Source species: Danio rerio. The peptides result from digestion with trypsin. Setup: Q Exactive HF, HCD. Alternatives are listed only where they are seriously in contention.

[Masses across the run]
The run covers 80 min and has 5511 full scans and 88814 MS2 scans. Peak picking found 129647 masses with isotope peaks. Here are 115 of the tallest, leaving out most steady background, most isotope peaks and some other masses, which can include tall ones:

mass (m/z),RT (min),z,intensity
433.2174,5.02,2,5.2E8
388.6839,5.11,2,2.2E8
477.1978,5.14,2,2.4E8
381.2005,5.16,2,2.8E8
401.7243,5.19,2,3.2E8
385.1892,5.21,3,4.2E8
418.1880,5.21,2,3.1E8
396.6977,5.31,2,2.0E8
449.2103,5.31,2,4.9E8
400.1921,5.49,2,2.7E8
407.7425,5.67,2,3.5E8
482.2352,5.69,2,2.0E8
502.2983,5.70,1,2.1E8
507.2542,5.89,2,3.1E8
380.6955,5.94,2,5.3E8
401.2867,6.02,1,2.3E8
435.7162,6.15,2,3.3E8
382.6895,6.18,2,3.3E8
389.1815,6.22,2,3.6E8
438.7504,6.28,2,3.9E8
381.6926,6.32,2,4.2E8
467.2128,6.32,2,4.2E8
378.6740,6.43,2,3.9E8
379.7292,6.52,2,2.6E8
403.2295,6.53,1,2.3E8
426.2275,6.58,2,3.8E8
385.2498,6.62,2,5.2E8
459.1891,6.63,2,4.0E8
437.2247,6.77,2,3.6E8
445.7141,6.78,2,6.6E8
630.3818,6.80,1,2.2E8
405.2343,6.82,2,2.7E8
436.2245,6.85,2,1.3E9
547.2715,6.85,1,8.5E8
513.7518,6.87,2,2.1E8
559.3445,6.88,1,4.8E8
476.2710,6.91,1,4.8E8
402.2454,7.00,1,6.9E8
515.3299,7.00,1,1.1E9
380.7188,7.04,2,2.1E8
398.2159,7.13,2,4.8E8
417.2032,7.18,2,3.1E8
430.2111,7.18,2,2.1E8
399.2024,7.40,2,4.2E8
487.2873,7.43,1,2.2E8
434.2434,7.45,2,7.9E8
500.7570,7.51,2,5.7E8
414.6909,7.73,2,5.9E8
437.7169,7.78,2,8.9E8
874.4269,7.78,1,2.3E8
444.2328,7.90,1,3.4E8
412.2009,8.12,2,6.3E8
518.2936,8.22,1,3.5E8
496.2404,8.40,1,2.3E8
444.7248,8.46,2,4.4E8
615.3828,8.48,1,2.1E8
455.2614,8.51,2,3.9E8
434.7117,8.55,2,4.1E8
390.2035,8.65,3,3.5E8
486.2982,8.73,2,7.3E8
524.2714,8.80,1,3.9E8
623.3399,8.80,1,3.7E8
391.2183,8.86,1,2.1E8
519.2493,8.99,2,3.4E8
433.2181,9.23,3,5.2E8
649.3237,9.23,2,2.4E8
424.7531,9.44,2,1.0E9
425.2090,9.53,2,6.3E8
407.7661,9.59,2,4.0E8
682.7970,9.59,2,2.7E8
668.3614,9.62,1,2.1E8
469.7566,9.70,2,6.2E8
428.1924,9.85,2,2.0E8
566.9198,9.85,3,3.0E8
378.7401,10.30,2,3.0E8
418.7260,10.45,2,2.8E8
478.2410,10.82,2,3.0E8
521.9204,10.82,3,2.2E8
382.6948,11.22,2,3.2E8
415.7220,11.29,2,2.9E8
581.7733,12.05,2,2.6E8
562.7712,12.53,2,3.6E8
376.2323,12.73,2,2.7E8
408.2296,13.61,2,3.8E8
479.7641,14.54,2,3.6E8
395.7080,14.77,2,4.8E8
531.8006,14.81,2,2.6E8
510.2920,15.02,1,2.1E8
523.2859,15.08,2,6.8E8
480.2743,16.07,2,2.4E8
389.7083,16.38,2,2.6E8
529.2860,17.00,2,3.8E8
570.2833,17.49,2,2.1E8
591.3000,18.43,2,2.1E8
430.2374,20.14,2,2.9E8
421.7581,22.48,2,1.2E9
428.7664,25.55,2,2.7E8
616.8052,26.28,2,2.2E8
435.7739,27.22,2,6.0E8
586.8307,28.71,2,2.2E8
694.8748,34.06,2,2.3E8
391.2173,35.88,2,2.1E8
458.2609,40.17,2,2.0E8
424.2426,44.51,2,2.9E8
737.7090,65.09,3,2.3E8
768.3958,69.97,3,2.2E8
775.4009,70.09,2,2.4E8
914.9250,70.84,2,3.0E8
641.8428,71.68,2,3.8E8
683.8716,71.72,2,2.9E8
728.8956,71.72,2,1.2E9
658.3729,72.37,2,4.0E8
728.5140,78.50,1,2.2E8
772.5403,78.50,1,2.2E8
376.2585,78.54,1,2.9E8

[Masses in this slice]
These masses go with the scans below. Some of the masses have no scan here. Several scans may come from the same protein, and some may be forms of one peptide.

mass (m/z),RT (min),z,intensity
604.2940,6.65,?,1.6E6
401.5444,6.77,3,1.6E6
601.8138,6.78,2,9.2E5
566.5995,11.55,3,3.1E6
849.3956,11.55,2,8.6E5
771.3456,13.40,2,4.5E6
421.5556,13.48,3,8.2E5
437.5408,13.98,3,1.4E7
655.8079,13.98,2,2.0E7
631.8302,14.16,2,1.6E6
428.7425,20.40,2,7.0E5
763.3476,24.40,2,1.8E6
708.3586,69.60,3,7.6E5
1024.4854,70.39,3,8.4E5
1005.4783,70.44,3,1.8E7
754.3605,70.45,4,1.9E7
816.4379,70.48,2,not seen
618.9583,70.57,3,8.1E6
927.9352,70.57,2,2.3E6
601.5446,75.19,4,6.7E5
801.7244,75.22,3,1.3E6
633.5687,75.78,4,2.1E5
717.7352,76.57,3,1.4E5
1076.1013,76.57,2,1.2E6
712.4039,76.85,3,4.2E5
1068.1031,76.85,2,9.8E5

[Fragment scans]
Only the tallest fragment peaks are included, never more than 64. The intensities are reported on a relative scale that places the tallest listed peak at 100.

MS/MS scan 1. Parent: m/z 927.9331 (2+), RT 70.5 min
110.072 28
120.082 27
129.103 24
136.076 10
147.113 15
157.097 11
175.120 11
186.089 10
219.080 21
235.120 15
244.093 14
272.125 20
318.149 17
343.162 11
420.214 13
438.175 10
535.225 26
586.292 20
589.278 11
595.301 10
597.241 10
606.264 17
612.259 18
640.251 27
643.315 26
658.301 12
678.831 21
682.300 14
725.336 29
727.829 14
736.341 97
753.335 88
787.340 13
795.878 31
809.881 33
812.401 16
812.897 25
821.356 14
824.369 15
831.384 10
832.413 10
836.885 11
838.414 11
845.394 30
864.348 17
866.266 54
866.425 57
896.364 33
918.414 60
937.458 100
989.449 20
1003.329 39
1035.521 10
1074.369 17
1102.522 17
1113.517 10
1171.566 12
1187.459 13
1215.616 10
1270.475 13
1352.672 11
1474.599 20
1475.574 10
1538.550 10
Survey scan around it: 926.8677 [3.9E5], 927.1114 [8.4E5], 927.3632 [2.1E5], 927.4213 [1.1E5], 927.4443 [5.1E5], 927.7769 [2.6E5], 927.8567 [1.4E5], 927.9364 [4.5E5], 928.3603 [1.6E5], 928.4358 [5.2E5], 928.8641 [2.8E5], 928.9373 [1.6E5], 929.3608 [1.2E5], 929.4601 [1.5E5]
Plausible peptides:
#1 GVDAC[Carbamidomethyl]HLLAPHNADFAF | 99%
Source protein: Alpha-1-antitrypsin precursor (serpina1, Q5SPJ4)
Annotation: immonium H at 110.072 | immonium F at 120.082 | a_2 at 129.103 | b_2 at 157.097 | internal NA at 186.089 | internal PH at 235.120 | b_3 at 272.125 | b_4 at 343.162 | internal HNAD at 438.175 | internal PHNAD at 535.225 | b_11(2+) at 586.292 | a_6 at 612.259 | b_6 at 640.251 | b_12(2+) at 643.315 | b_13(2+) at 678.831 | internal PHNADF at 682.300 | b_14-NH3(2+) at 727.829 | b_14(2+) at 736.341 | b_7 at 753.335 | b_15(2+) at 809.881 | y_7 at 821.356 | b_16-NH3(2+) at 836.885 | b_16(2+) at 845.394 | b_8 at 866.425 | y_8 at 918.414 | b_9 at 937.458 | y_9 at 989.449 | y_10 at 1102.522 | b_11 at 1171.566 | y_11 at 1215.616 | y_12 at 1352.672

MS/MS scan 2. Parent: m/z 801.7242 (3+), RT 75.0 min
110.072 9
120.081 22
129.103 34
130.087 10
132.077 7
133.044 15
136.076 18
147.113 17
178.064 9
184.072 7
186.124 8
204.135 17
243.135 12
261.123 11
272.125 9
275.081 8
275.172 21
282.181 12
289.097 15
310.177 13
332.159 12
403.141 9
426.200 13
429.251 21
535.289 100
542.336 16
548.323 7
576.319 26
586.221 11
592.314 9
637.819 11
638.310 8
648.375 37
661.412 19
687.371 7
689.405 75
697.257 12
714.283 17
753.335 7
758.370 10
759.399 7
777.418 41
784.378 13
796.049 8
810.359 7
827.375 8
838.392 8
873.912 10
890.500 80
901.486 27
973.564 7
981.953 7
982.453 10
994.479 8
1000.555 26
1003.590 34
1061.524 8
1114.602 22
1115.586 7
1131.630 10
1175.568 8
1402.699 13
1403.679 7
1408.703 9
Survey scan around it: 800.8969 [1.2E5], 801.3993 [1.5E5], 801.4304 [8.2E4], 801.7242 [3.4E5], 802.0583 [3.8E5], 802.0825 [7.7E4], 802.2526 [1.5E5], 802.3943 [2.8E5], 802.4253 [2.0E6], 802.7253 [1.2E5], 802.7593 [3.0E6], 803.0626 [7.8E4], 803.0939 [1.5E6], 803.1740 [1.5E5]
Plausible peptides:
#1 GVDAC[Carbamidomethyl]H[Carbamidomethyl]LLAPHNADFAFSLYK | 35%
Source protein: Alpha-1-antitrypsin precursor (serpina1, Q5SPJ4), if the peptide is right
Annotation: immonium H at 110.072 | immonium F at 120.081 | a_2 at 129.103 | y_1-NH3 at 130.087 | immonium C(cam) at 133.044 | immonium Y at 136.076 | y_1 at 147.113 | b_3 at 272.125 | y_2 at 310.177 | precursor-NH3(3+) at 796.049 | b_7 at 810.359 | b_15(2+) at 838.392 | b_16(2+) at 873.912 | b_18-H2O(2+) at 981.953 | b_18-NH3(2+) at 982.453 | b_9 at 994.479 | y_9 at 1061.524 | y_10 at 1175.568

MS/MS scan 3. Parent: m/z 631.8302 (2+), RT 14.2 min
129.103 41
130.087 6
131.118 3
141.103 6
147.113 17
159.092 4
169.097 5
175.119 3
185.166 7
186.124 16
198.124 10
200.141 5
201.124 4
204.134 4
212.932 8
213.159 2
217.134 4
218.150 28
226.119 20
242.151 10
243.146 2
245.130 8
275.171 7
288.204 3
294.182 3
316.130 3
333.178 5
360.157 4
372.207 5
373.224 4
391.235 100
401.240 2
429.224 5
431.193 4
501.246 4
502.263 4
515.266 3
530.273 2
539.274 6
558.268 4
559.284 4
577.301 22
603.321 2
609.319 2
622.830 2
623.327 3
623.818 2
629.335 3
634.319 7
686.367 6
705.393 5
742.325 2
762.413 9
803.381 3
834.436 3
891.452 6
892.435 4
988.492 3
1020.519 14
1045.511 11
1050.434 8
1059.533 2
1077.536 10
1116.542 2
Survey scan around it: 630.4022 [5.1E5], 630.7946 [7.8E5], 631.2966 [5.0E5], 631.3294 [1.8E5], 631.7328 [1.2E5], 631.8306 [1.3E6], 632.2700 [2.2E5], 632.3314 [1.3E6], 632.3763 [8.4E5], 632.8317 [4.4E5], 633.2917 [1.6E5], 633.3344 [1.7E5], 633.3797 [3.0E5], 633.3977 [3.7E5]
Plausible peptides:
#1 GKWEK[Carbamidomethyl]PFDAK | 45%
#2 GKWE[Carbamidomethyl]KPFDAK | 30%
These differ only in where the modification sits.
Source protein: Alpha-1-antitrypsin precursor (serpina1, Q5SPJ4), if the peptide is right
Annotation, taking the likeliest candidate: y_1-H2O at 129.103 | y_1-NH3 at 130.087 | y_1 at 147.113 | immonium W at 159.092 | b_2-NH3 at 169.097 | b_2 at 186.124 | y_2-H2O at 200.141 | y_2-NH3 at 201.124 | y_2 at 218.150 | y_3 at 333.178 | internal PFD at 360.157 | b_3 at 372.207 | internal PFDA at 431.193 | b_4 at 501.246 | y_8-H2O(2+) at 530.273 | y_8(2+) at 539.274 | y_5-H2O at 559.284 | y_5 at 577.301 | y_9(2+) at 603.321 | precursor-H2O(2+) at 622.830 | precursor-NH3(2+) at 623.327 | b_5 at 686.367 | y_6 at 762.413 | y_7 at 891.452 | b_8 at 1045.511 | y_8-H2O at 1059.533 | y_8 at 1077.536 | b_9 at 1116.542

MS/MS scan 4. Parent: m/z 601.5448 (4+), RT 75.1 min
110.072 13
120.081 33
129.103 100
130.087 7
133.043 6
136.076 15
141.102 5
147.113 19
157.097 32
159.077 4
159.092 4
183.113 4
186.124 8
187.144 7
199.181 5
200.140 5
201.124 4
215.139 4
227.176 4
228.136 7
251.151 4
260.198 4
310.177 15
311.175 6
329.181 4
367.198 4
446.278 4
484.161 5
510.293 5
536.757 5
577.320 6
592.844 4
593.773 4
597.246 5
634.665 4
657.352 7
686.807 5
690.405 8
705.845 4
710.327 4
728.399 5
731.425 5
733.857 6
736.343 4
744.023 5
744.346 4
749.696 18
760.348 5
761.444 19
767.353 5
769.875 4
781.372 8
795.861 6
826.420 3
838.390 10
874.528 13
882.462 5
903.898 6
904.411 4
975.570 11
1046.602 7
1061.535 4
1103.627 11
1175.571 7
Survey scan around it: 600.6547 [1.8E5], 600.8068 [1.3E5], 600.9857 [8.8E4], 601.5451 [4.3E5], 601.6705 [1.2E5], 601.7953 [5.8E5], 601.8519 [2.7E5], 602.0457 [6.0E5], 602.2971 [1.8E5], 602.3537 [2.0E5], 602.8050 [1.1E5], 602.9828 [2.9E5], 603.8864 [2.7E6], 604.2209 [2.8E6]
Plausible peptides:
#1 GVDAC[Carbamidomethyl]HLLAPH[Carbamidomethyl]NADFAFSLYK | 70%
Source protein: Alpha-1-antitrypsin precursor (serpina1, Q5SPJ4), if the peptide is right
Annotation: immonium H at 110.072 | immonium F at 120.081 | a_2 at 129.103 | y_1-NH3 at 130.087 | immonium C(cam) at 133.043 | immonium Y at 136.076 | y_1 at 147.113 | b_2 at 157.097 | internal SL-H2O at 183.113 | internal LL-CO at 199.181 | internal SL at 201.124 | internal LL at 227.176 | internal HL at 251.151 | y_2 at 310.177 | y_5(2+) at 329.181 | internal DAC[Carbamidomethyl]H at 484.161 | y_4 at 510.293 | y_6 at 728.399 | y_12(2+) at 733.857 | y_19(3+) at 749.696 | b_15(2+) at 838.390 | y_15(2+) at 882.462 | y_9 at 1061.535 | y_10 at 1175.571

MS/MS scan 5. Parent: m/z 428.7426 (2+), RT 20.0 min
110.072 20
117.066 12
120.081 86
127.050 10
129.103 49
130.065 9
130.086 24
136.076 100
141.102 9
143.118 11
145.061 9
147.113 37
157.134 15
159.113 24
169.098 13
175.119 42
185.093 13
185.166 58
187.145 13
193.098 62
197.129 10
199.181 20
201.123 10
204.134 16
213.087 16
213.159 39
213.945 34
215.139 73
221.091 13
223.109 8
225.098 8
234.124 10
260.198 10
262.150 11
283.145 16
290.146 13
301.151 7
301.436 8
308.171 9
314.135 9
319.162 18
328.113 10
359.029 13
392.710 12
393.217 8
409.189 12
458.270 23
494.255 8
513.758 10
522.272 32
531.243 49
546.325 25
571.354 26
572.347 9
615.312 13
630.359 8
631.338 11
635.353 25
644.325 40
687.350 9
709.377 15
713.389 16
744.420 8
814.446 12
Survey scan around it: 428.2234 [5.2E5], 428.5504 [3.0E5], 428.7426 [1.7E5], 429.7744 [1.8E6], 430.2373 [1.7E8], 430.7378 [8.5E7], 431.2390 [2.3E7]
Plausible peptides:
#1 IVLPDDGK | 98%
Source protein: Alpha-1-antitrypsin precursor (serpina1, Q5SPJ4)
Annotation: y_1-H2O at 129.103 | y_1-NH3 at 130.086 | y_1 at 147.113 | a_2 at 185.166 | y_2 at 204.134 | b_2 at 213.159 | y_3-H2O at 301.151 | y_3 at 319.162 | internal PDD at 328.113 | y_5 at 531.243 | y_6 at 644.325

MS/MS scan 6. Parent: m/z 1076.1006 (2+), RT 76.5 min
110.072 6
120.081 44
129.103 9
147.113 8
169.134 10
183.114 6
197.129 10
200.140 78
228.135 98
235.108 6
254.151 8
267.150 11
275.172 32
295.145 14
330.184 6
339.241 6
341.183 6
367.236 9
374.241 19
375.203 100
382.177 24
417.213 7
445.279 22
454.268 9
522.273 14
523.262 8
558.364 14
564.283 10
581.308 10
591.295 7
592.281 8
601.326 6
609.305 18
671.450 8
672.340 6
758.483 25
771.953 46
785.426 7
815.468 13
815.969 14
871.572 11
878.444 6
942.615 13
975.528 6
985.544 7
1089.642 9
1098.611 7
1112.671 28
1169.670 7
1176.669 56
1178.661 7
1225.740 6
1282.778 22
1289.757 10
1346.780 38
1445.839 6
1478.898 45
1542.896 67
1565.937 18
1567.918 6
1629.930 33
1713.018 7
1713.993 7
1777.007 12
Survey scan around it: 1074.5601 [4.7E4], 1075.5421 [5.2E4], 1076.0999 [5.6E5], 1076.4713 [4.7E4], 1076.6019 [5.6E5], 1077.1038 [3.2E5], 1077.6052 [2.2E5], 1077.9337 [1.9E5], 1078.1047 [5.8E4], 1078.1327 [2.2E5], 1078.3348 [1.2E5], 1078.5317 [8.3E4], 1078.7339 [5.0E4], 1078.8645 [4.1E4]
Plausible peptides:
#1 NIFFSPVGISM[Oxidation]ALSLLAVGAK | 99%
Source protein: Alpha-1-antitrypsin precursor (serpina1, Q5SPJ4)
Annotation: immonium F at 120.081 | y_1-H2O at 129.103 | y_1 at 147.113 | internal PV-CO at 169.134 | internal PV at 197.129 | a_2 at 200.140 | b_2 at 228.135 | internal FS at 235.108 | internal PVG at 254.151 | internal FF-CO at 267.150 | y_3 at 275.172 | internal FF at 295.145 | internal SPVG at 341.183 | internal PVGI at 367.236 | y_4 at 374.241 | b_3 at 375.203 | internal FFS at 382.177 | y_5 at 445.279 | internal PVGIS at 454.268 | b_4 at 522.273 | y_6 at 558.364 | a_5 at 581.308 | b_5-H2O at 591.295 | b_5-NH3 at 592.281 | b_5 at 609.305 | y_7 at 671.450 | y_8 at 758.483 | y_16(2+) at 771.953 | y_17(2+) at 815.468 | y_17(2+) iso1 at 815.969 | y_9 at 871.572 | b_9 at 975.528 | y_11 at 1089.642 | y_12-CH4SO at 1112.671 | y_12 at 1176.669 | y_14-CH4SO at 1282.778 | y_13 at 1289.757 | y_14 at 1346.780 | y_15 at 1445.839 | y_16-CH4SO at 1478.898 | y_16 at 1542.896 | y_17-CH4SO at 1565.937 | y_17 at 1629.930 | y_18 at 1777.007

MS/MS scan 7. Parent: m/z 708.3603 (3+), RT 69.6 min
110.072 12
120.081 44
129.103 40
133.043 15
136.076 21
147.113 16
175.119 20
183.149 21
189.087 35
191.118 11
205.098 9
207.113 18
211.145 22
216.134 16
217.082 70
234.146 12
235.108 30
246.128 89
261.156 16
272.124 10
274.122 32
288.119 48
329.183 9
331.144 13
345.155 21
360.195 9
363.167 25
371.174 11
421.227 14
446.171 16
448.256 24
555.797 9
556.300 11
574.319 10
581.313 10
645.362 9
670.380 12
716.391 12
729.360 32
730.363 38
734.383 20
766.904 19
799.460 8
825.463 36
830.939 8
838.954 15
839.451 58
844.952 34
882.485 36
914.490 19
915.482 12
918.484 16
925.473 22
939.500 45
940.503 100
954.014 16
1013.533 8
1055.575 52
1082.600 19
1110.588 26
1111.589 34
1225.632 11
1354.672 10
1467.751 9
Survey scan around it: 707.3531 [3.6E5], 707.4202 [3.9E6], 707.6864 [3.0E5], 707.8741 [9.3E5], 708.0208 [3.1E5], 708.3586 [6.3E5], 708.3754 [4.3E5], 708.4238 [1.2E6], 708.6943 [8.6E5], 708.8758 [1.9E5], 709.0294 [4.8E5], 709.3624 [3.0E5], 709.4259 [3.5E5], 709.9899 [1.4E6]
Plausible peptides:
#1 SEAFGVDFSKPEIAAAEINK | 99%
Source protein: Alpha-1-antitrypsin precursor (serpina1, Q5SPJ4)
Annotation: immonium F at 120.081 | y_1-H2O at 129.103 | y_1 at 147.113 | a_2 at 189.087 | b_2 at 217.082 | y_2 at 261.156 | internal GVD at 272.124 | b_3 at 288.119 | y_5 at 574.319 | y_6 at 645.362 | y_7 at 716.391 | y_14(2+) at 766.904 | y_16(2+) at 844.952 | y_17(2+) at 918.484 | y_9-H2O at 940.503 | y_10 at 1055.575

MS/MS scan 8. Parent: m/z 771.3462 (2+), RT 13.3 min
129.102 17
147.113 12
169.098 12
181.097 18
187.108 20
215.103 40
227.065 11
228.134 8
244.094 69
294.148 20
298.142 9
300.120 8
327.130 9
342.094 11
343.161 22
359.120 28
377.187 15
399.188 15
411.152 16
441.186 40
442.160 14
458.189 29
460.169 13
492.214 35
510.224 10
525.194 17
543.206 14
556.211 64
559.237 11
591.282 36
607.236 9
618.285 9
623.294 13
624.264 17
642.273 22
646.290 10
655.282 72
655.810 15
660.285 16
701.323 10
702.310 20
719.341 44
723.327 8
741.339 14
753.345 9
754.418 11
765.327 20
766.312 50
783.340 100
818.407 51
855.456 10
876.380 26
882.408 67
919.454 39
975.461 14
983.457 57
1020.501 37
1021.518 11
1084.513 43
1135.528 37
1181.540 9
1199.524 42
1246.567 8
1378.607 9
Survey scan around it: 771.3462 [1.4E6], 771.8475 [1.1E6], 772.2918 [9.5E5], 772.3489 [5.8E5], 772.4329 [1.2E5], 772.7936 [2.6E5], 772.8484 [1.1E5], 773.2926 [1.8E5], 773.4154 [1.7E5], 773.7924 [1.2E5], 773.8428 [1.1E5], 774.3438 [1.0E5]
Plausible peptides:
#1 VDQDTTVQVDM[Oxidation]M[Oxidation]K | 99%
Source protein: Alpha-1-antitrypsin precursor (serpina1, Q5SPJ4)
Annotation: y_1-H2O at 129.102 | y_1 at 147.113 | a_2 at 187.108 | b_2 at 215.103 | internal VQ at 228.134 | internal DQ at 244.094 | y_2 at 294.148 | b_3 at 343.161 | internal DQD at 359.120 | y_3-CH4SO at 377.187 | y_3 at 441.186 | b_4 at 458.189 | internal DQDT at 460.169 | y_4-CH4SO at 492.214 | y_4 at 556.211 | b_5 at 559.237 | y_5-CH4SO at 591.282 | b_6-H2O at 642.273 | y_5 at 655.282 | b_6 at 660.285 | y_6-CH4SO at 719.341 | b_7-H2O at 741.339 | y_6-H2O at 765.327 | y_6-NH3 at 766.312 | y_6 at 783.340 | y_7-CH4SO at 818.407 | y_7 at 882.408 | y_8-CH4SO at 919.454 | y_8 at 983.457 | y_9-CH4SO at 1020.501 | y_9 at 1084.513 | y_10-CH4SO at 1135.528 | y_10 at 1199.524

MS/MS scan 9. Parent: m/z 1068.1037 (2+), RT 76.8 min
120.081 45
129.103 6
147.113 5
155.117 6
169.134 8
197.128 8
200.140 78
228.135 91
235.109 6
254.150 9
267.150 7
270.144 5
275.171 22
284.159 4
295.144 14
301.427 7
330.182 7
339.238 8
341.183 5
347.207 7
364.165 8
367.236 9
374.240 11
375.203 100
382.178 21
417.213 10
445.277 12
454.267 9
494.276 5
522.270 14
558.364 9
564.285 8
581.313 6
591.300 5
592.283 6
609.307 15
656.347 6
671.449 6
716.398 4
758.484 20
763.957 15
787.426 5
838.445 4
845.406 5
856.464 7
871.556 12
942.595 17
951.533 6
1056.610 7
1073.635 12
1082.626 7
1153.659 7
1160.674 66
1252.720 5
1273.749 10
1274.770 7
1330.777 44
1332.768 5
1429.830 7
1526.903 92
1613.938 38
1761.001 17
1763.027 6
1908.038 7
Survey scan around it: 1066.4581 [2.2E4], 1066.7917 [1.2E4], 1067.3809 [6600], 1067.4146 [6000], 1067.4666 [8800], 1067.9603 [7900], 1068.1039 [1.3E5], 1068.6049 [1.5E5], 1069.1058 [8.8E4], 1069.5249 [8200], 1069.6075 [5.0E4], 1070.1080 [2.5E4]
Against scan 6, the neutral mass is about 15.99 Da lighter. Recurring here: that scan's y_1, y_3, y_4, y_5, y_6, y_7, y_8 and y_9. Moved by the same mass: scan 6's y_11 to 1073.635, y_12 to 1160.674, y_13 to 1273.749, y_14 to 1330.777, y_15 to 1429.830.
Plausible peptides:
#1 NIFFSPVGISMALSLLAVGAK | 99%
Source protein: Alpha-1-antitrypsin precursor (serpina1, Q5SPJ4)
Annotation: immonium F at 120.081 | y_1-H2O at 129.103 | y_1 at 147.113 | internal PV-CO at 169.134 | internal PV at 197.128 | a_2 at 200.140 | b_2 at 228.135 | internal FS at 235.109 | internal PVG at 254.150 | internal FF-CO at 267.150 | y_3 at 275.171 | internal SPV at 284.159 | internal FF at 295.144 | internal SPVG at 341.183 | a_3 at 347.207 | internal FFS-H2O at 364.165 | internal PVGI at 367.236 | y_4 at 374.240 | b_3 at 375.203 | internal FFS at 382.178 | y_5 at 445.277 | internal PVGIS at 454.267 | a_4 at 494.276 | b_4 at 522.270 | y_6 at 558.364 | a_5 at 581.313 | b_5-H2O at 591.300 | b_5-NH3 at 592.283 | b_5 at 609.307 | y_7 at 671.449 | y_8 at 758.484 | y_16(2+) at 763.957 | b_7-H2O at 787.426 | b_8-NH3 at 845.406 | y_9 at 871.556 | y_10 at 942.595 | y_11-NH3 at 1056.610 | y_11 at 1073.635 | y_12 at 1160.674 | y_13 at 1273.749 | y_14 at 1330.777 | y_15 at 1429.830 | y_16 at 1526.903 | y_17 at 1613.938 | y_18 at 1761.001 | y_19 at 1908.038

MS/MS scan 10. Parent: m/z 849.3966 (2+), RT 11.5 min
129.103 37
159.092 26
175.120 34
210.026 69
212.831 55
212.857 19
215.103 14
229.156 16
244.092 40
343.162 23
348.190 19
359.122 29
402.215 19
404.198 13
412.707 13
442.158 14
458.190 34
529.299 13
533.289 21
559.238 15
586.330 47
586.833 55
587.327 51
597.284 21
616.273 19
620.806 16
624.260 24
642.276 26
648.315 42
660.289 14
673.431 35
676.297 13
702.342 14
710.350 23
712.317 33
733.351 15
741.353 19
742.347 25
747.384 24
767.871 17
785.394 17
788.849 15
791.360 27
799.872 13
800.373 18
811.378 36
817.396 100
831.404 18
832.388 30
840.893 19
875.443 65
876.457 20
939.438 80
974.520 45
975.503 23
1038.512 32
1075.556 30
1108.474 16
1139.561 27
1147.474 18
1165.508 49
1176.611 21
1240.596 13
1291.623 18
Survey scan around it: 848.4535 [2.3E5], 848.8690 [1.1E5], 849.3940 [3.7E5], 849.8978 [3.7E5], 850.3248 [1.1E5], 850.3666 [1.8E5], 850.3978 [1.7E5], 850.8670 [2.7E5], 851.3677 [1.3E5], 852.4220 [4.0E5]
Relative to scan 8, the neutral mass is about 156.10 Da heavier. Recurring here: that scan's b_2, b_3, b_4, b_5 and b_6. Shifted by that mass: that scan's y_3 to 597.284 (y_4 here), y_4 to 712.317 (y_5 here), y_5 to 811.378 (y_6 here), y_6 to 939.438 (y_7 here), y_7 to 1038.512 (y_8 here).
Plausible peptides:
#1 VDQDTTVQVDM[Oxidation]M[Oxidation]KR | 99%
Source protein: Alpha-1-antitrypsin precursor (serpina1, Q5SPJ4)
Annotation: y_1 at 175.120 | b_2 at 215.103 | b_3 at 343.162 | internal DQD at 359.122 | b_4 at 458.190 | y_4-CH4SO at 533.289 | b_5 at 559.238 | y_4 at 597.284 | y_10(2+) at 620.806 | b_6-H2O at 642.276 | y_5-CH4SO at 648.315 | b_6 at 660.289 | y_12-CH4SO(2+) at 710.350 | y_5 at 712.317 | y_12-H2O(2+) at 733.351 | b_7-H2O at 741.353 | y_12(2+) at 742.347 | y_6-CH4SO at 747.384 | y_13-NH3(2+) at 791.360 | y_13(2+) at 799.872 | y_13(2+) iso1 at 800.373 | y_6 at 811.378 | precursor-CH4SO(2+) at 817.396 | precursor-NH3(2+) at 840.893 | y_7-CH4SO at 875.443 | y_7 at 939.438 | y_8 at 1038.512 | y_9-CH4SO at 1075.556 | y_9 at 1139.561 | y_10-CH4SO at 1176.611 | y_10 at 1240.596

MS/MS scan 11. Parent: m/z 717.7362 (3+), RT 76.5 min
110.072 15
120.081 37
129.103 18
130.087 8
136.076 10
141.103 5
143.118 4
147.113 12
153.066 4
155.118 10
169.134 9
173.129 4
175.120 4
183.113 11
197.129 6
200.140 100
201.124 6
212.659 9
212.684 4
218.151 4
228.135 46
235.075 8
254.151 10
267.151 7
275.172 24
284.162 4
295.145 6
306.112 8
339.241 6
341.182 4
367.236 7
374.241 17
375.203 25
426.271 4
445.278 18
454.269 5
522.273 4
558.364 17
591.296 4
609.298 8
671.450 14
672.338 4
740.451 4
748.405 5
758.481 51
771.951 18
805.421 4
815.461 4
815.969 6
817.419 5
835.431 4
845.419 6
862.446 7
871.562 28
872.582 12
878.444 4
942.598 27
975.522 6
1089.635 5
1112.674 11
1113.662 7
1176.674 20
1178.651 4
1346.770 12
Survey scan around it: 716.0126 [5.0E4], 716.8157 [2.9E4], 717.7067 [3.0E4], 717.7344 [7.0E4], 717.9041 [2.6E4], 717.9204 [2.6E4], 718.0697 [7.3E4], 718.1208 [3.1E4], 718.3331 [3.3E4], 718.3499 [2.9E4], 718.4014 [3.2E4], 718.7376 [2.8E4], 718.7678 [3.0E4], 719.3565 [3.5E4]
The same neutral mass as scan 6, at another charge and at about the same time. Recurring here: scan 6's y_7, y_8, y_9, y_11, y_12, y_14, y_16(2+) and y_17(2+).
Plausible peptides:
#1 NIFFSPVGISM[Oxidation]ALSLLAVGAK | 99%
Source protein: Alpha-1-antitrypsin precursor (serpina1, Q5SPJ4)
Annotation: immonium F at 120.081 | y_1-H2O at 129.103 | y_1-NH3 at 130.087 | y_1 at 147.113 | internal PV-CO at 169.134 | internal PV at 197.129 | a_2 at 200.140 | y_2-NH3 at 201.124 | y_2 at 218.151 | b_2 at 228.135 | internal SM[Oxidation] at 235.075 | internal PVG at 254.151 | internal FF-CO at 267.151 | y_3 at 275.172 | internal SPV at 284.162 | internal FF at 295.145 | internal SM[Oxidation]A at 306.112 | internal SPVG at 341.182 | internal PVGI at 367.236 | y_4 at 374.241 | b_3 at 375.203 | y_5 at 445.278 | internal PVGIS at 454.269 | b_4 at 522.273 | y_6 at 558.364 | b_5-H2O at 591.296 | b_5 at 609.298 | y_7 at 671.450 | y_8 at 758.481 | y_16(2+) at 771.951 | b_7 at 805.421 | y_17(2+) at 815.461 | y_17(2+) iso1 at 815.969 | b_8-NH3 at 845.419 | b_8 at 862.446 | y_9 at 871.562 | y_10 at 942.598 | b_9 at 975.522 | y_11 at 1089.635 | y_12-CH4SO at 1112.674 | y_12 at 1176.674 | y_14 at 1346.770

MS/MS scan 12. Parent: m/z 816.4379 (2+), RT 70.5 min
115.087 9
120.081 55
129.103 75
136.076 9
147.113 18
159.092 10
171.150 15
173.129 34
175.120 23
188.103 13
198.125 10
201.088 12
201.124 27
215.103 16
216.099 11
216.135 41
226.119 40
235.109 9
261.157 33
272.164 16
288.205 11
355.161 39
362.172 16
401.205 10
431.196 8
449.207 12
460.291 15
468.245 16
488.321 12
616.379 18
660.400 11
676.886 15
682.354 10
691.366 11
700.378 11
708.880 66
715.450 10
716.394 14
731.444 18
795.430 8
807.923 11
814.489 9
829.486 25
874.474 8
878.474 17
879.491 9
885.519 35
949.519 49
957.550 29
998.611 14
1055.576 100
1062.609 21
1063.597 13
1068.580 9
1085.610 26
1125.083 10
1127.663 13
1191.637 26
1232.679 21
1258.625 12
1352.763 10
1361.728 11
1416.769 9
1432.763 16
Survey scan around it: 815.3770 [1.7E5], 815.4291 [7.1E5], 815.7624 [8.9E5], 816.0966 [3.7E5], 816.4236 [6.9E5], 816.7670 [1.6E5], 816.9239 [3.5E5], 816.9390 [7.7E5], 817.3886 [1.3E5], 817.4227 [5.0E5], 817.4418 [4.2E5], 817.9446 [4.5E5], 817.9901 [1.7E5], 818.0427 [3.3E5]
Against scan 7, the neutral mass is about 491.20 Da lighter. Shared peaks include that scan's y_1, y_2, y_7 and y_10.
Plausible peptides:
#1 VDFSKPEIAAAEINK | 99%
Source protein: Alpha-1-antitrypsin precursor (serpina1, Q5SPJ4)
Annotation: immonium F at 120.081 | y_1-H2O at 129.103 | y_1 at 147.113 | b_2 at 215.103 | y_2 at 261.157 | b_3 at 362.172 | b_4-H2O at 431.196 | b_4 at 449.207 | y_13-H2O(2+) at 700.378 | y_7 at 716.394 | precursor-NH3(2+) at 807.923 | y_8 at 829.486 | y_10 at 1055.576 | b_12 at 1258.625

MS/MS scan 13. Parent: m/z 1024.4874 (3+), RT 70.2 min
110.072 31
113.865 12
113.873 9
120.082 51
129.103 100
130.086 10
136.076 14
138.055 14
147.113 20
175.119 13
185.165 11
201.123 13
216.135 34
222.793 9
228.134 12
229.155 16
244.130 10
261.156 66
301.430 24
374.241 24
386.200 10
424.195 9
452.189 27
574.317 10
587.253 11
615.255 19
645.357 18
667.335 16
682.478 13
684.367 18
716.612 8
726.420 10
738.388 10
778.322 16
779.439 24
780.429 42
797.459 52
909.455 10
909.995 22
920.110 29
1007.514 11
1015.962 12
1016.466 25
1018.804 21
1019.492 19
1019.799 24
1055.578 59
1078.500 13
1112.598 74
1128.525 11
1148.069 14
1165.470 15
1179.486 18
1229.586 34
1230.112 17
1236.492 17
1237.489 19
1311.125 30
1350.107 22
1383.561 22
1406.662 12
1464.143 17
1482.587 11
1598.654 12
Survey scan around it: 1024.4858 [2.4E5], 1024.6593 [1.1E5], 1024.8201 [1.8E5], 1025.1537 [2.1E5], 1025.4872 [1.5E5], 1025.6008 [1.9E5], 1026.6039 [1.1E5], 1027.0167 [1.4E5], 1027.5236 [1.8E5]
Plausible peptides:
#1 DAQHYYNSE[Carbamidomethyl]AFGVDFSKPEIAAAEINK | 30%
Source protein: Alpha-1-antitrypsin precursor (serpina1, Q5SPJ4), if the peptide is right
Annotation: immonium H at 110.072 | immonium F at 120.082 | y_1-H2O at 129.103 | y_1-NH3 at 130.086 | immonium Y at 136.076 | y_1 at 147.113 | y_2-NH3 at 244.130 | y_2 at 261.156 | y_3 at 374.241 | a_4 at 424.195 | b_4 at 452.189 | y_5 at 574.317 | b_5 at 615.255 | y_6 at 645.357 | b_6 at 778.322 | precursor-NH3(3+) at 1018.804 | y_10 at 1055.578 | b_10 at 1236.492 | b_10 iso1 at 1237.489 | b_11 at 1383.561

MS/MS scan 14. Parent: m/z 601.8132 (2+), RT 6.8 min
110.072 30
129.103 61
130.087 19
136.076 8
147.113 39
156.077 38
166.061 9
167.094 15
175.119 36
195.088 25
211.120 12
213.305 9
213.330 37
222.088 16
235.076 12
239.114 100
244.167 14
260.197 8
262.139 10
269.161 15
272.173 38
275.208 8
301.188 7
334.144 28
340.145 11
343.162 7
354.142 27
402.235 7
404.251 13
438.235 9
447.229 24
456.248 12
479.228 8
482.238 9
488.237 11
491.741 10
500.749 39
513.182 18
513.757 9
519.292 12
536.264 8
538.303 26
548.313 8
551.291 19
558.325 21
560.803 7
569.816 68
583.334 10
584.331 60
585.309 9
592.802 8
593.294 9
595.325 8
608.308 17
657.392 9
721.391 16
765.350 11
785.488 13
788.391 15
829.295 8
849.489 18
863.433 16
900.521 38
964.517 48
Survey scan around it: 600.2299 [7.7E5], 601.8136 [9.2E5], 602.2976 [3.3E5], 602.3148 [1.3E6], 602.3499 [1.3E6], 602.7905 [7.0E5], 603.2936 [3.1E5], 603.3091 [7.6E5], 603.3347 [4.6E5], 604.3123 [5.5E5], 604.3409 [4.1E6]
Plausible peptides:
#1 THDKITNM[Oxidation]VK | 99%
Source protein: Alpha-1-antitrypsin precursor (serpina1, Q5SPJ4)
Annotation: immonium H at 110.072 | y_1-H2O at 129.103 | y_1-NH3 at 130.087 | y_1 at 147.113 | a_2 at 211.120 | b_2 at 239.114 | b_3 at 354.142 | b_8(2+) at 479.228 | b_4 at 482.238 | y_9-CH4SO(2+) at 519.292 | y_9(2+) at 551.291 | precursor-CH4SO(2+) at 569.816 | b_5 at 595.325 | y_5 at 608.308 | y_6-CH4SO at 657.392 | y_6 at 721.391 | y_7-CH4SO at 785.488 | y_7 at 849.489 | y_8-CH4SO at 900.521 | y_8 at 964.517

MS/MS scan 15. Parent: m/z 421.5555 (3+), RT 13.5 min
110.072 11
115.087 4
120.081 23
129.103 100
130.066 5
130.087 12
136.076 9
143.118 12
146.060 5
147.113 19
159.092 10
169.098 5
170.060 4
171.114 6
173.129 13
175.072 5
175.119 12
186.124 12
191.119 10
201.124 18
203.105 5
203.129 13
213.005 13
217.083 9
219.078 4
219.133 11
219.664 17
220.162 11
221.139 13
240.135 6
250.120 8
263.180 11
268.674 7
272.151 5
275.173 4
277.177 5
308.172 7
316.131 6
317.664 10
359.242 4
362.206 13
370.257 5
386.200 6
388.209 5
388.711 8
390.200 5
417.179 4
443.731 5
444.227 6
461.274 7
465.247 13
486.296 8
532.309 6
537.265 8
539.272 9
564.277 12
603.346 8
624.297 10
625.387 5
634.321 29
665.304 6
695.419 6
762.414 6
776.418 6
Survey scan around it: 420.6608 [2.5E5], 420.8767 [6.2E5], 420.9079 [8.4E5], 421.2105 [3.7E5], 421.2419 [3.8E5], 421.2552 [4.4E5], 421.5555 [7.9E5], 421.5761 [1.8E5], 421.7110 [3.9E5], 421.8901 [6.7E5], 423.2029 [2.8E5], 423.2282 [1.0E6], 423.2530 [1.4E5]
Plausible peptides:
#1 GKWEKPFD[Carbamidomethyl]AK | 65%
Source protein: Alpha-1-antitrypsin precursor (serpina1, Q5SPJ4), if the peptide is right
Annotation: immonium F at 120.081 | y_1-H2O at 129.103 | y_1-NH3 at 130.087 | y_1 at 147.113 | immonium W at 159.092 | b_2-NH3 at 169.098 | b_2 at 186.124 | y_2-NH3 at 201.124 | y_5(2+) at 317.664 | y_3 at 390.200 | internal PFD[Carbamidomethyl] at 417.179 | internal KWE at 444.227 | y_4 at 537.265 | y_8(2+) at 539.272 | y_5 at 634.321 | y_6 at 762.414

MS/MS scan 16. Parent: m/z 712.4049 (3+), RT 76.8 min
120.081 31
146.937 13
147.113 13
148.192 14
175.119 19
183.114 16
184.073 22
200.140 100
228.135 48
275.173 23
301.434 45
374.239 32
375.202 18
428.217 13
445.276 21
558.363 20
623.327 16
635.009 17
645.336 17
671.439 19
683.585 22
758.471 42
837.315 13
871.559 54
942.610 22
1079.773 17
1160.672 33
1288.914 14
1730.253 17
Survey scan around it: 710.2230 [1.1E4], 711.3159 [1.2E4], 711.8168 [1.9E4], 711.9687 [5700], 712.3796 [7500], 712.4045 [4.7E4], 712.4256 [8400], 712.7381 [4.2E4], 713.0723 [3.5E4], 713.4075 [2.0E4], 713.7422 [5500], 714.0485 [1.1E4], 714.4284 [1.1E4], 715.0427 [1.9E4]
The same neutral mass as scan 9, at another charge and at about the same time. The peaks in common include scan 9's y_4, y_5, y_6, y_7, y_8, y_9, y_10 and y_12.
Plausible peptides:
#1 NIFFSPVGISMALSLLAVGAK | 99%
Source protein: Alpha-1-antitrypsin precursor (serpina1, Q5SPJ4)
Annotation: immonium F at 120.081 | y_1 at 147.113 | a_2 at 200.140 | b_2 at 228.135 | y_3 at 275.173 | y_4 at 374.239 | b_3 at 375.202 | y_5 at 445.276 | y_6 at 558.363 | y_7 at 671.439 | y_8 at 758.471 | y_9 at 871.559 | y_10 at 942.610 | y_12 at 1160.672

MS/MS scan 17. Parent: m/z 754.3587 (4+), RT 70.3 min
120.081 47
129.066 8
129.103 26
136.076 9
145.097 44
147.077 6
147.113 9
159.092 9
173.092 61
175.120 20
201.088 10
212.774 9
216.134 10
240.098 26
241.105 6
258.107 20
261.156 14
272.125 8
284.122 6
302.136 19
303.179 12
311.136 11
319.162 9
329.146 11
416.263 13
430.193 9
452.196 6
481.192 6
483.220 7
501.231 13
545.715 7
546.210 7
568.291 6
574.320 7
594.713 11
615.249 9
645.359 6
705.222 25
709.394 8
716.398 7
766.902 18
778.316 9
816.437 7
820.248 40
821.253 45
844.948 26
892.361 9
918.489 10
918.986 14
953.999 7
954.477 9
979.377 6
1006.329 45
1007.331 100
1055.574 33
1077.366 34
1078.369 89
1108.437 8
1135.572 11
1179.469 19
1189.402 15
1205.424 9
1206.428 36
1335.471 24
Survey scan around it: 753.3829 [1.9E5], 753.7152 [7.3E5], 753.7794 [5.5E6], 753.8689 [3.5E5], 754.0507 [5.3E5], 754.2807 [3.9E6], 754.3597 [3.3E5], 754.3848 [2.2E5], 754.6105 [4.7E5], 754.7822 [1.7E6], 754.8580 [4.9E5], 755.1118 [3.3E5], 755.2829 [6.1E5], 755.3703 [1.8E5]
Relative to scan 7, this peptide measures about 891.35 Da heavier. Recurring here: that scan's y_2, y_5, y_6, y_7, y_10, y_14(2+), y_16(2+) and y_17(2+). Moved by the same mass: scan 7's b_2 to 1108.437 (b_9 here), b_3 to 1179.469 (b_10 here).
Plausible peptides:
#1 DAQHYYNSEAFGVDFSKPEIAAAEINK | 99%
Source protein: Alpha-1-antitrypsin precursor (serpina1, Q5SPJ4)
Annotation: immonium F at 120.081 | y_1-H2O at 129.103 | immonium Y at 136.076 | y_1 at 147.113 | y_2 at 261.156 | internal GVD at 272.125 | b_4 at 452.196 | b_8-H2O(2+) at 481.192 | b_9-H2O(2+) at 545.715 | b_9-NH3(2+) at 546.210 | y_5 at 574.320 | b_5 at 615.249 | y_6 at 645.359 | y_13(2+) at 709.394 | y_7 at 716.398 | y_14(2+) at 766.902 | b_6 at 778.316 | y_15(2+) at 816.437 | y_16(2+) at 844.948 | b_7 at 892.361 | y_17(2+) at 918.489 | y_17(2+) iso1 at 918.986 | y_18(2+) at 953.999 | y_10 at 1055.574 | b_9 at 1108.437 | b_10 at 1179.469

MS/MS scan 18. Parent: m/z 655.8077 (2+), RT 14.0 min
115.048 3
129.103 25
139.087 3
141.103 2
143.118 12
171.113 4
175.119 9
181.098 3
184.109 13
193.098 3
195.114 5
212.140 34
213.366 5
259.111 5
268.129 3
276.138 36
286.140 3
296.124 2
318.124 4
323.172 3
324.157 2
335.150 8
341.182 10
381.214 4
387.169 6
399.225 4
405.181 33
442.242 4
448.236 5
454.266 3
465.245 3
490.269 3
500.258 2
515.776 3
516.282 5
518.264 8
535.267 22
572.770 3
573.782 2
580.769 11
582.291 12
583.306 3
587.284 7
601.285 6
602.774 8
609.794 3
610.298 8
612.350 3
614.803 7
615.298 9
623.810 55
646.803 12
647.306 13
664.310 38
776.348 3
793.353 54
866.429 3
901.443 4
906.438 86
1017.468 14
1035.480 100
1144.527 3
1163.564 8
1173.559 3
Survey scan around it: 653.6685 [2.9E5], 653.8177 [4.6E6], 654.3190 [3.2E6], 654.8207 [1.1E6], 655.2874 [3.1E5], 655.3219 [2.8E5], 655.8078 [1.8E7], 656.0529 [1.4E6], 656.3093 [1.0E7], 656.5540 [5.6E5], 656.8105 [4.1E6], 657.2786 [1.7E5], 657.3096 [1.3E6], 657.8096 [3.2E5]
Plausible peptides:
#1 M[Oxidation]KELEESIC[Carbamidomethyl]R | 99%
Source protein: Alpha-1-antitrypsin precursor (serpina1, Q5SPJ4)
Annotation: y_1 at 175.119 | b_2-CH4SO at 212.140 | b_2-NH3 at 259.111 | b_2 at 276.138 | y_2-NH3 at 318.124 | b_5(2+) at 324.157 | y_2 at 335.150 | b_3-CH4SO at 341.182 | b_3-H2O at 387.169 | b_3 at 405.181 | y_3 at 448.236 | b_4-CH4SO at 454.266 | a_4 at 490.269 | b_4-H2O at 500.258 | b_4 at 518.264 | y_4 at 535.267 | y_9-NH3(2+) at 573.782 | y_9(2+) at 582.291 | b_5-CH4SO at 583.306 | precursor-CH4SO(2+) at 623.810 | precursor-H2O(2+) at 646.803 | b_5 at 647.306 | y_5 at 664.310 | b_6 at 776.348 | y_6 at 793.353 | y_7 at 906.438 | y_8-H2O at 1017.468 | y_8 at 1035.480 | y_9 at 1163.564

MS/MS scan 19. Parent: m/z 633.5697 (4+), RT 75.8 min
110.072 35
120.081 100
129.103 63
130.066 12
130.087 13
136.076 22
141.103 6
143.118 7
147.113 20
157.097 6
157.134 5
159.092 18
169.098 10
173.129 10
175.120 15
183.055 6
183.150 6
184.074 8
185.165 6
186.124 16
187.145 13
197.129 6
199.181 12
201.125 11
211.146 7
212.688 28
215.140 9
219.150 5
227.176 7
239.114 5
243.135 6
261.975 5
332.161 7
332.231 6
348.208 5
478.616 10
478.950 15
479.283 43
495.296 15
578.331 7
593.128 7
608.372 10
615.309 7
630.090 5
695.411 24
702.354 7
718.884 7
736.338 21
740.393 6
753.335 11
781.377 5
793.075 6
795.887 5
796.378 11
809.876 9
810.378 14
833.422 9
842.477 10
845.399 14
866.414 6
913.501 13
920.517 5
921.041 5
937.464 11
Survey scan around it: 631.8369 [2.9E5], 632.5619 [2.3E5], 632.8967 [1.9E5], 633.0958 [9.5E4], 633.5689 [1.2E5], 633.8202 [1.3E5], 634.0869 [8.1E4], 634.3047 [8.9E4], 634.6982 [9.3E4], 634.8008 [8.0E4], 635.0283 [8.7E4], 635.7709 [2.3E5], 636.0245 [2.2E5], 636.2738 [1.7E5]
Relative to scan 1, the neutral mass is about 676.40 Da heavier. Recurring here: scan 1's b_2, b_7, b_8, b_9, b_14(2+), b_15(2+) and b_16(2+).
Plausible peptides:
#1 GVDAC[Carbamidomethyl]HLLAPHNADFAFSLYK[Carbamidomethyl]K | 90%
Source protein: Alpha-1-antitrypsin precursor (serpina1, Q5SPJ4)
Annotation: immonium H at 110.072 | immonium F at 120.081 | a_2 at 129.103 | y_1-NH3 at 130.087 | immonium Y at 136.076 | internal AP-CO at 141.103 | y_1 at 147.113 | b_2 at 157.097 | internal AP at 169.098 | internal SL-CO at 173.129 | internal LL-CO at 199.181 | internal SL at 201.125 | internal LL at 227.176 | y_2 at 332.231 | y_5(2+) at 348.208 | y_3 at 495.296 | y_4 at 608.372 | y_10-NH3(2+) at 615.309 | y_5 at 695.411 | b_14(2+) at 736.338 | b_7 at 753.335 | b_15(2+) at 809.876 | b_15(2+) iso1 at 810.378 | y_14(2+) at 833.422 | y_6 at 842.477 | b_16(2+) at 845.399 | b_8 at 866.414 | y_7 at 913.501 | b_9 at 937.464

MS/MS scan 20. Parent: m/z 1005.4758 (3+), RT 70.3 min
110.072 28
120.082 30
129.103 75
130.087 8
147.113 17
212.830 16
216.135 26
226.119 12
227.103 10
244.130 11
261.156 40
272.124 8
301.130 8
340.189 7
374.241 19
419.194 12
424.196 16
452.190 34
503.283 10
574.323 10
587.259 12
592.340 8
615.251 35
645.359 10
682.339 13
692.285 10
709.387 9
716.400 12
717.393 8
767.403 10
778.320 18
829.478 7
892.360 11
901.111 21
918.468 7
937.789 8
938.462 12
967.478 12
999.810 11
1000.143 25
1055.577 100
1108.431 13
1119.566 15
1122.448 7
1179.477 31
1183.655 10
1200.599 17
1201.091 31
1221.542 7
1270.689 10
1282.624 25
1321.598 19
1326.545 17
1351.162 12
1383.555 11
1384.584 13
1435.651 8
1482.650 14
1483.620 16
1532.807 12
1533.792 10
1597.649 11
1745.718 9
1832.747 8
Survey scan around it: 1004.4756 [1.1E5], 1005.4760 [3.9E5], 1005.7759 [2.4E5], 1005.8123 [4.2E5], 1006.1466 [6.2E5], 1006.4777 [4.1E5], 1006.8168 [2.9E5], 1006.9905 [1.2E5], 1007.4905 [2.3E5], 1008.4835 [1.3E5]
Same neutral mass as scan 17, in a different charge state and at about the same time. Recurring here: scan 17's y_1, y_2, y_5, y_6, y_7, y_10, y_13(2+) and y_17(2+).
Plausible peptides:
#1 DAQHYYNSEAFGVDFSKPEIAAAEINK | 99%
Source protein: Alpha-1-antitrypsin precursor (serpina1, Q5SPJ4)
Annotation: immonium H at 110.072 | immonium F at 120.082 | y_1-H2O at 129.103 | y_1-NH3 at 130.087 | y_1 at 147.113 | internal SK at 216.135 | internal PE at 227.103 | y_2-NH3 at 244.130 | y_2 at 261.156 | internal GVD at 272.124 | internal HY at 301.130 | internal PEI at 340.189 | y_3 at 374.241 | internal FGVD at 419.194 | a_4 at 424.196 | b_4 at 452.190 | y_4 at 503.283 | y_5 at 574.323 | a_5 at 587.259 | y_11(2+) at 592.340 | b_5 at 615.251 | y_6 at 645.359 | b_12(2+) at 692.285 | y_13(2+) at 709.387 | y_7 at 716.400 | b_6 at 778.320 | y_8 at 829.478 | b_7 at 892.360 | y_17(2+) at 918.468 | precursor-NH3(3+) at 999.810 | precursor-NH3(3+) iso1 at 1000.143 | y_10 at 1055.577 | b_9 at 1108.431 | b_10 at 1179.477 | y_11 at 1183.655 | y_22(2+) at 1200.599 | y_22(2+) iso1 at 1201.091 | y_12 at 1270.689 | b_11 at 1326.545 | b_12 at 1383.555 | b_13 at 1482.650 | y_14 at 1532.807 | b_14 at 1597.649

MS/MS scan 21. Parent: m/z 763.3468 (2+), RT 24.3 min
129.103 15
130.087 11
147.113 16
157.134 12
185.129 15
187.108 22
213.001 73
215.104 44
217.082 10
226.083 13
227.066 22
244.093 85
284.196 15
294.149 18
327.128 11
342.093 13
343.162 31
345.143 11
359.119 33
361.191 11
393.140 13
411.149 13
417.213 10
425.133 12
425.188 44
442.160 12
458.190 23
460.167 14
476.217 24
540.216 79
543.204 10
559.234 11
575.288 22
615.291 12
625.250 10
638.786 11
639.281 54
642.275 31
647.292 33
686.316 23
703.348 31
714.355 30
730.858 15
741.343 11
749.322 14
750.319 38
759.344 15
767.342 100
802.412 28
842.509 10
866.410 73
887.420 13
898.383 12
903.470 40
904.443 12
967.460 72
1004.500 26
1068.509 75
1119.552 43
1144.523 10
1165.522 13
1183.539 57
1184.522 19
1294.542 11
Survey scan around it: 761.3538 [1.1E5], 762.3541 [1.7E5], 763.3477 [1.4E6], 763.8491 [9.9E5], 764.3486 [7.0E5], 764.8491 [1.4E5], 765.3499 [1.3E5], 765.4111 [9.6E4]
Compared with scan 8, the neutral mass is about 16.00 Da lighter. Recurring here: scan 8's b_2, b_3, b_4, b_5, y_1 and y_2. Moved by the same mass: that scan's y_3 to 425.188, y_4 to 540.216, y_5 to 639.281, y_6 to 767.342, y_7 to 866.410.
Plausible peptides:
#1 VDQDTTVQVDMM[Oxidation]K | 95%
Source protein: Alpha-1-antitrypsin precursor (serpina1, Q5SPJ4)
Annotation: y_1-H2O at 129.103 | y_1-NH3 at 130.087 | y_1 at 147.113 | a_2 at 187.108 | b_2 at 215.104 | internal DT at 217.082 | internal DQ at 244.093 | y_2 at 294.149 | internal QDT-H2O at 327.128 | b_3 at 343.162 | internal QDT at 345.143 | internal DQD at 359.119 | y_3-CH4SO at 361.191 | y_3 at 425.188 | b_4 at 458.190 | internal DQDT at 460.167 | y_4-CH4SO at 476.217 | y_4 at 540.216 | b_5 at 559.234 | y_5-CH4SO at 575.288 | y_5 at 639.281 | b_6-H2O at 642.275 | y_11-H2O(2+) at 647.292 | y_6-CH4SO at 703.348 | b_7-H2O at 741.343 | y_6-H2O at 749.322 | y_6-NH3 at 750.319 | b_7 at 759.344 | y_6 at 767.342 | y_7-CH4SO at 802.412 | y_7 at 866.410 | b_8 at 887.420 | y_8 at 967.460 | y_9 at 1068.509 | y_10-H2O at 1165.522 | y_10 at 1183.539

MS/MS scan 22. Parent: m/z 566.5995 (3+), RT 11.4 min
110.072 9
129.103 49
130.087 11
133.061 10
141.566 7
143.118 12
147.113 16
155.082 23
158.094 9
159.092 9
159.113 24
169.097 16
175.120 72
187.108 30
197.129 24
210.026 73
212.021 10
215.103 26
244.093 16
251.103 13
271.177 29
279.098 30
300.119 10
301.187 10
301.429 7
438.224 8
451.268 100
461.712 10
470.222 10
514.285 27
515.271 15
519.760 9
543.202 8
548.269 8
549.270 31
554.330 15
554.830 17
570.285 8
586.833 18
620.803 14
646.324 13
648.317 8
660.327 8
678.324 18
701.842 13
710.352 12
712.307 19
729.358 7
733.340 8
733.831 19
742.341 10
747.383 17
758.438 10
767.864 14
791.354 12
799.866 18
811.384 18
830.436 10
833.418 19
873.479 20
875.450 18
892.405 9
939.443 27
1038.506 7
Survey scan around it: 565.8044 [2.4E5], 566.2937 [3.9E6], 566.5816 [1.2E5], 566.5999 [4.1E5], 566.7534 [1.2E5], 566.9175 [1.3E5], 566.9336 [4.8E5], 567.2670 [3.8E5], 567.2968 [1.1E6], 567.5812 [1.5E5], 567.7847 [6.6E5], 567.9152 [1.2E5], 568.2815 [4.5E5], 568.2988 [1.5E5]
Same neutral mass as scan 10, in a different charge state and at about the same time. The peaks in common include that scan's y_1, y_5, y_6, y_7, y_8, y_10(2+), y_12(2+) and y_13(2+).
Plausible peptides:
#1 VDQDTTVQVDM[Oxidation]M[Oxidation]KR | 99%
Source protein: Alpha-1-antitrypsin precursor (serpina1, Q5SPJ4)
Annotation: y_1-NH3 at 158.094 | y_1 at 175.120 | a_2 at 187.108 | b_2 at 215.103 | y_7-CH4SO(2+) at 438.224 | y_7-NH3(2+) at 461.712 | y_7(2+) at 470.222 | y_8(2+) at 519.760 | y_9(2+) at 570.285 | y_10(2+) at 620.803 | y_11-CH4SO(2+) at 646.324 | y_5-CH4SO at 648.317 | y_11(2+) at 678.324 | y_12-CH4SO(2+) at 710.352 | y_5 at 712.307 | y_12-H2O(2+) at 733.340 | y_12-NH3(2+) at 733.831 | y_12(2+) at 742.341 | y_6-CH4SO at 747.383 | y_13-CH4SO(2+) at 767.864 | y_13-NH3(2+) at 791.354 | y_13(2+) at 799.866 | y_6 at 811.384 | y_7 at 939.443 | y_8 at 1038.506

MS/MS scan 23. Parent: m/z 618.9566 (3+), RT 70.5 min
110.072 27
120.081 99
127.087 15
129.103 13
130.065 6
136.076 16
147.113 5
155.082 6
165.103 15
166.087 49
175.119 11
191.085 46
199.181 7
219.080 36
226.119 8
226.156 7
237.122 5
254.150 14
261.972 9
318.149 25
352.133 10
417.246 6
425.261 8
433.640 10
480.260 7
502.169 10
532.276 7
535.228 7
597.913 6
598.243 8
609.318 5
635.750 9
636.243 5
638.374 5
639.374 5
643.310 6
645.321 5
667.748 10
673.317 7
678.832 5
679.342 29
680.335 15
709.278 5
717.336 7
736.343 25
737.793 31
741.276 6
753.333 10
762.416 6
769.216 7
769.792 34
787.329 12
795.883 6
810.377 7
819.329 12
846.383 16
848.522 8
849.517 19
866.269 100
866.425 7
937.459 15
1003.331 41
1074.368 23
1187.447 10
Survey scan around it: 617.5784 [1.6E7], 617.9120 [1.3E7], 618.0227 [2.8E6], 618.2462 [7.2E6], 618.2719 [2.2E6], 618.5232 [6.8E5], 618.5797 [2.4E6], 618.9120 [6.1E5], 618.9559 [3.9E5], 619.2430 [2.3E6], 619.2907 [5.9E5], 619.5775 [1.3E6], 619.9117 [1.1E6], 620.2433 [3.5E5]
Same neutral mass as scan 1, in a different charge state and at about the same time. Recurring here: scan 1's b_7, b_8, b_9, b_12(2+), b_13(2+) and b_14(2+).
Plausible peptides:
#1 GVDAC[Carbamidomethyl]HLLAPHNADFAF | 99%
Source protein: Alpha-1-antitrypsin precursor (serpina1, Q5SPJ4)
Annotation: immonium H at 110.072 | immonium F at 120.081 | a_2 at 129.103 | y_1 at 166.087 | y_2 at 237.122 | internal PHNAD at 535.228 | b_12(2+) at 643.310 | b_13(2+) at 678.832 | b_14(2+) at 736.343 | b_7 at 753.333 | b_8 at 866.425 | b_9 at 937.459

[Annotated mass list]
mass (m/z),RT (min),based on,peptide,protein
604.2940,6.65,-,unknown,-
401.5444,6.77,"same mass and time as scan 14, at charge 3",THDKITNM[Oxidation]VK,serpina1
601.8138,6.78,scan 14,THDKITNM[Oxidation]VK,serpina1
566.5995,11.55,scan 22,VDQDTTVQVDM[Oxidation]M[Oxidation]KR,serpina1
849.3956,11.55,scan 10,VDQDTTVQVDM[Oxidation]M[Oxidation]KR,serpina1
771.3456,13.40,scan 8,VDQDTTVQVDM[Oxidation]M[Oxidation]K,serpina1
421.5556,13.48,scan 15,GKWEKPFD[Carbamidomethyl]AK (uncertain),"serpina1, if the peptide is right"
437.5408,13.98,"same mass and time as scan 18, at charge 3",M[Oxidation]KELEESIC[Carbamidomethyl]R,serpina1
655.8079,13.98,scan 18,M[Oxidation]KELEESIC[Carbamidomethyl]R,serpina1
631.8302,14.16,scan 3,GKWEK[Carbamidomethyl]PFDAK (only a guess),"serpina1, if the peptide is right"
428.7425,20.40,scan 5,IVLPDDGK,serpina1
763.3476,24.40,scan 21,VDQDTTVQVDMM[Oxidation]K,serpina1
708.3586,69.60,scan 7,SEAFGVDFSKPEIAAAEINK,serpina1
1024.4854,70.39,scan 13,DAQHYYNSE[Carbamidomethyl]AFGVDFSKPEIAAAEINK (only a guess),"serpina1, if the peptide is right"
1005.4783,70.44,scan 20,DAQHYYNSEAFGVDFSKPEIAAAEINK,serpina1
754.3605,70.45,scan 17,DAQHYYNSEAFGVDFSKPEIAAAEINK,serpina1
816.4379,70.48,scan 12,VDFSKPEIAAAEINK,serpina1
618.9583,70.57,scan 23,GVDAC[Carbamidomethyl]HLLAPHNADFAF,serpina1
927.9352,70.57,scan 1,GVDAC[Carbamidomethyl]HLLAPHNADFAF,serpina1
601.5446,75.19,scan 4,GVDAC[Carbamidomethyl]HLLAPH[Carbamidomethyl]NADFAFSLYK (uncertain),"serpina1, if the peptide is right"
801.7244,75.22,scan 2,GVDAC[Carbamidomethyl]H[Carbamidomethyl]LLAPHNADFAFSLYK (only a guess),"serpina1, if the peptide is right"
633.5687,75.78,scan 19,GVDAC[Carbamidomethyl]HLLAPHNADFAFSLYK[Carbamidomethyl]K,serpina1
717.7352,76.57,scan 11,NIFFSPVGISM[Oxidation]ALSLLAVGAK,serpina1
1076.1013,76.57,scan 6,NIFFSPVGISM[Oxidation]ALSLLAVGAK,serpina1
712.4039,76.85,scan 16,NIFFSPVGISMALSLLAVGAK,serpina1
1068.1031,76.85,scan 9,NIFFSPVGISMALSLLAVGAK,serpina1

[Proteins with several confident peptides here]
- Scans 1, 5, 6, 7, 8, 9, 10, 11, 12, 14, 16, 17, 18, 19, 20, 21, 22 and 23: 11 peptides of Alpha-1-antitrypsin precursor (serpina1, Q5SPJ4). These scans cover residues 55-76, 87-107, 169-195, 201-210, 246-259 and 288-305 of its 429 residues. Scans 2, 3, 4, 13 and 15 may belong here too.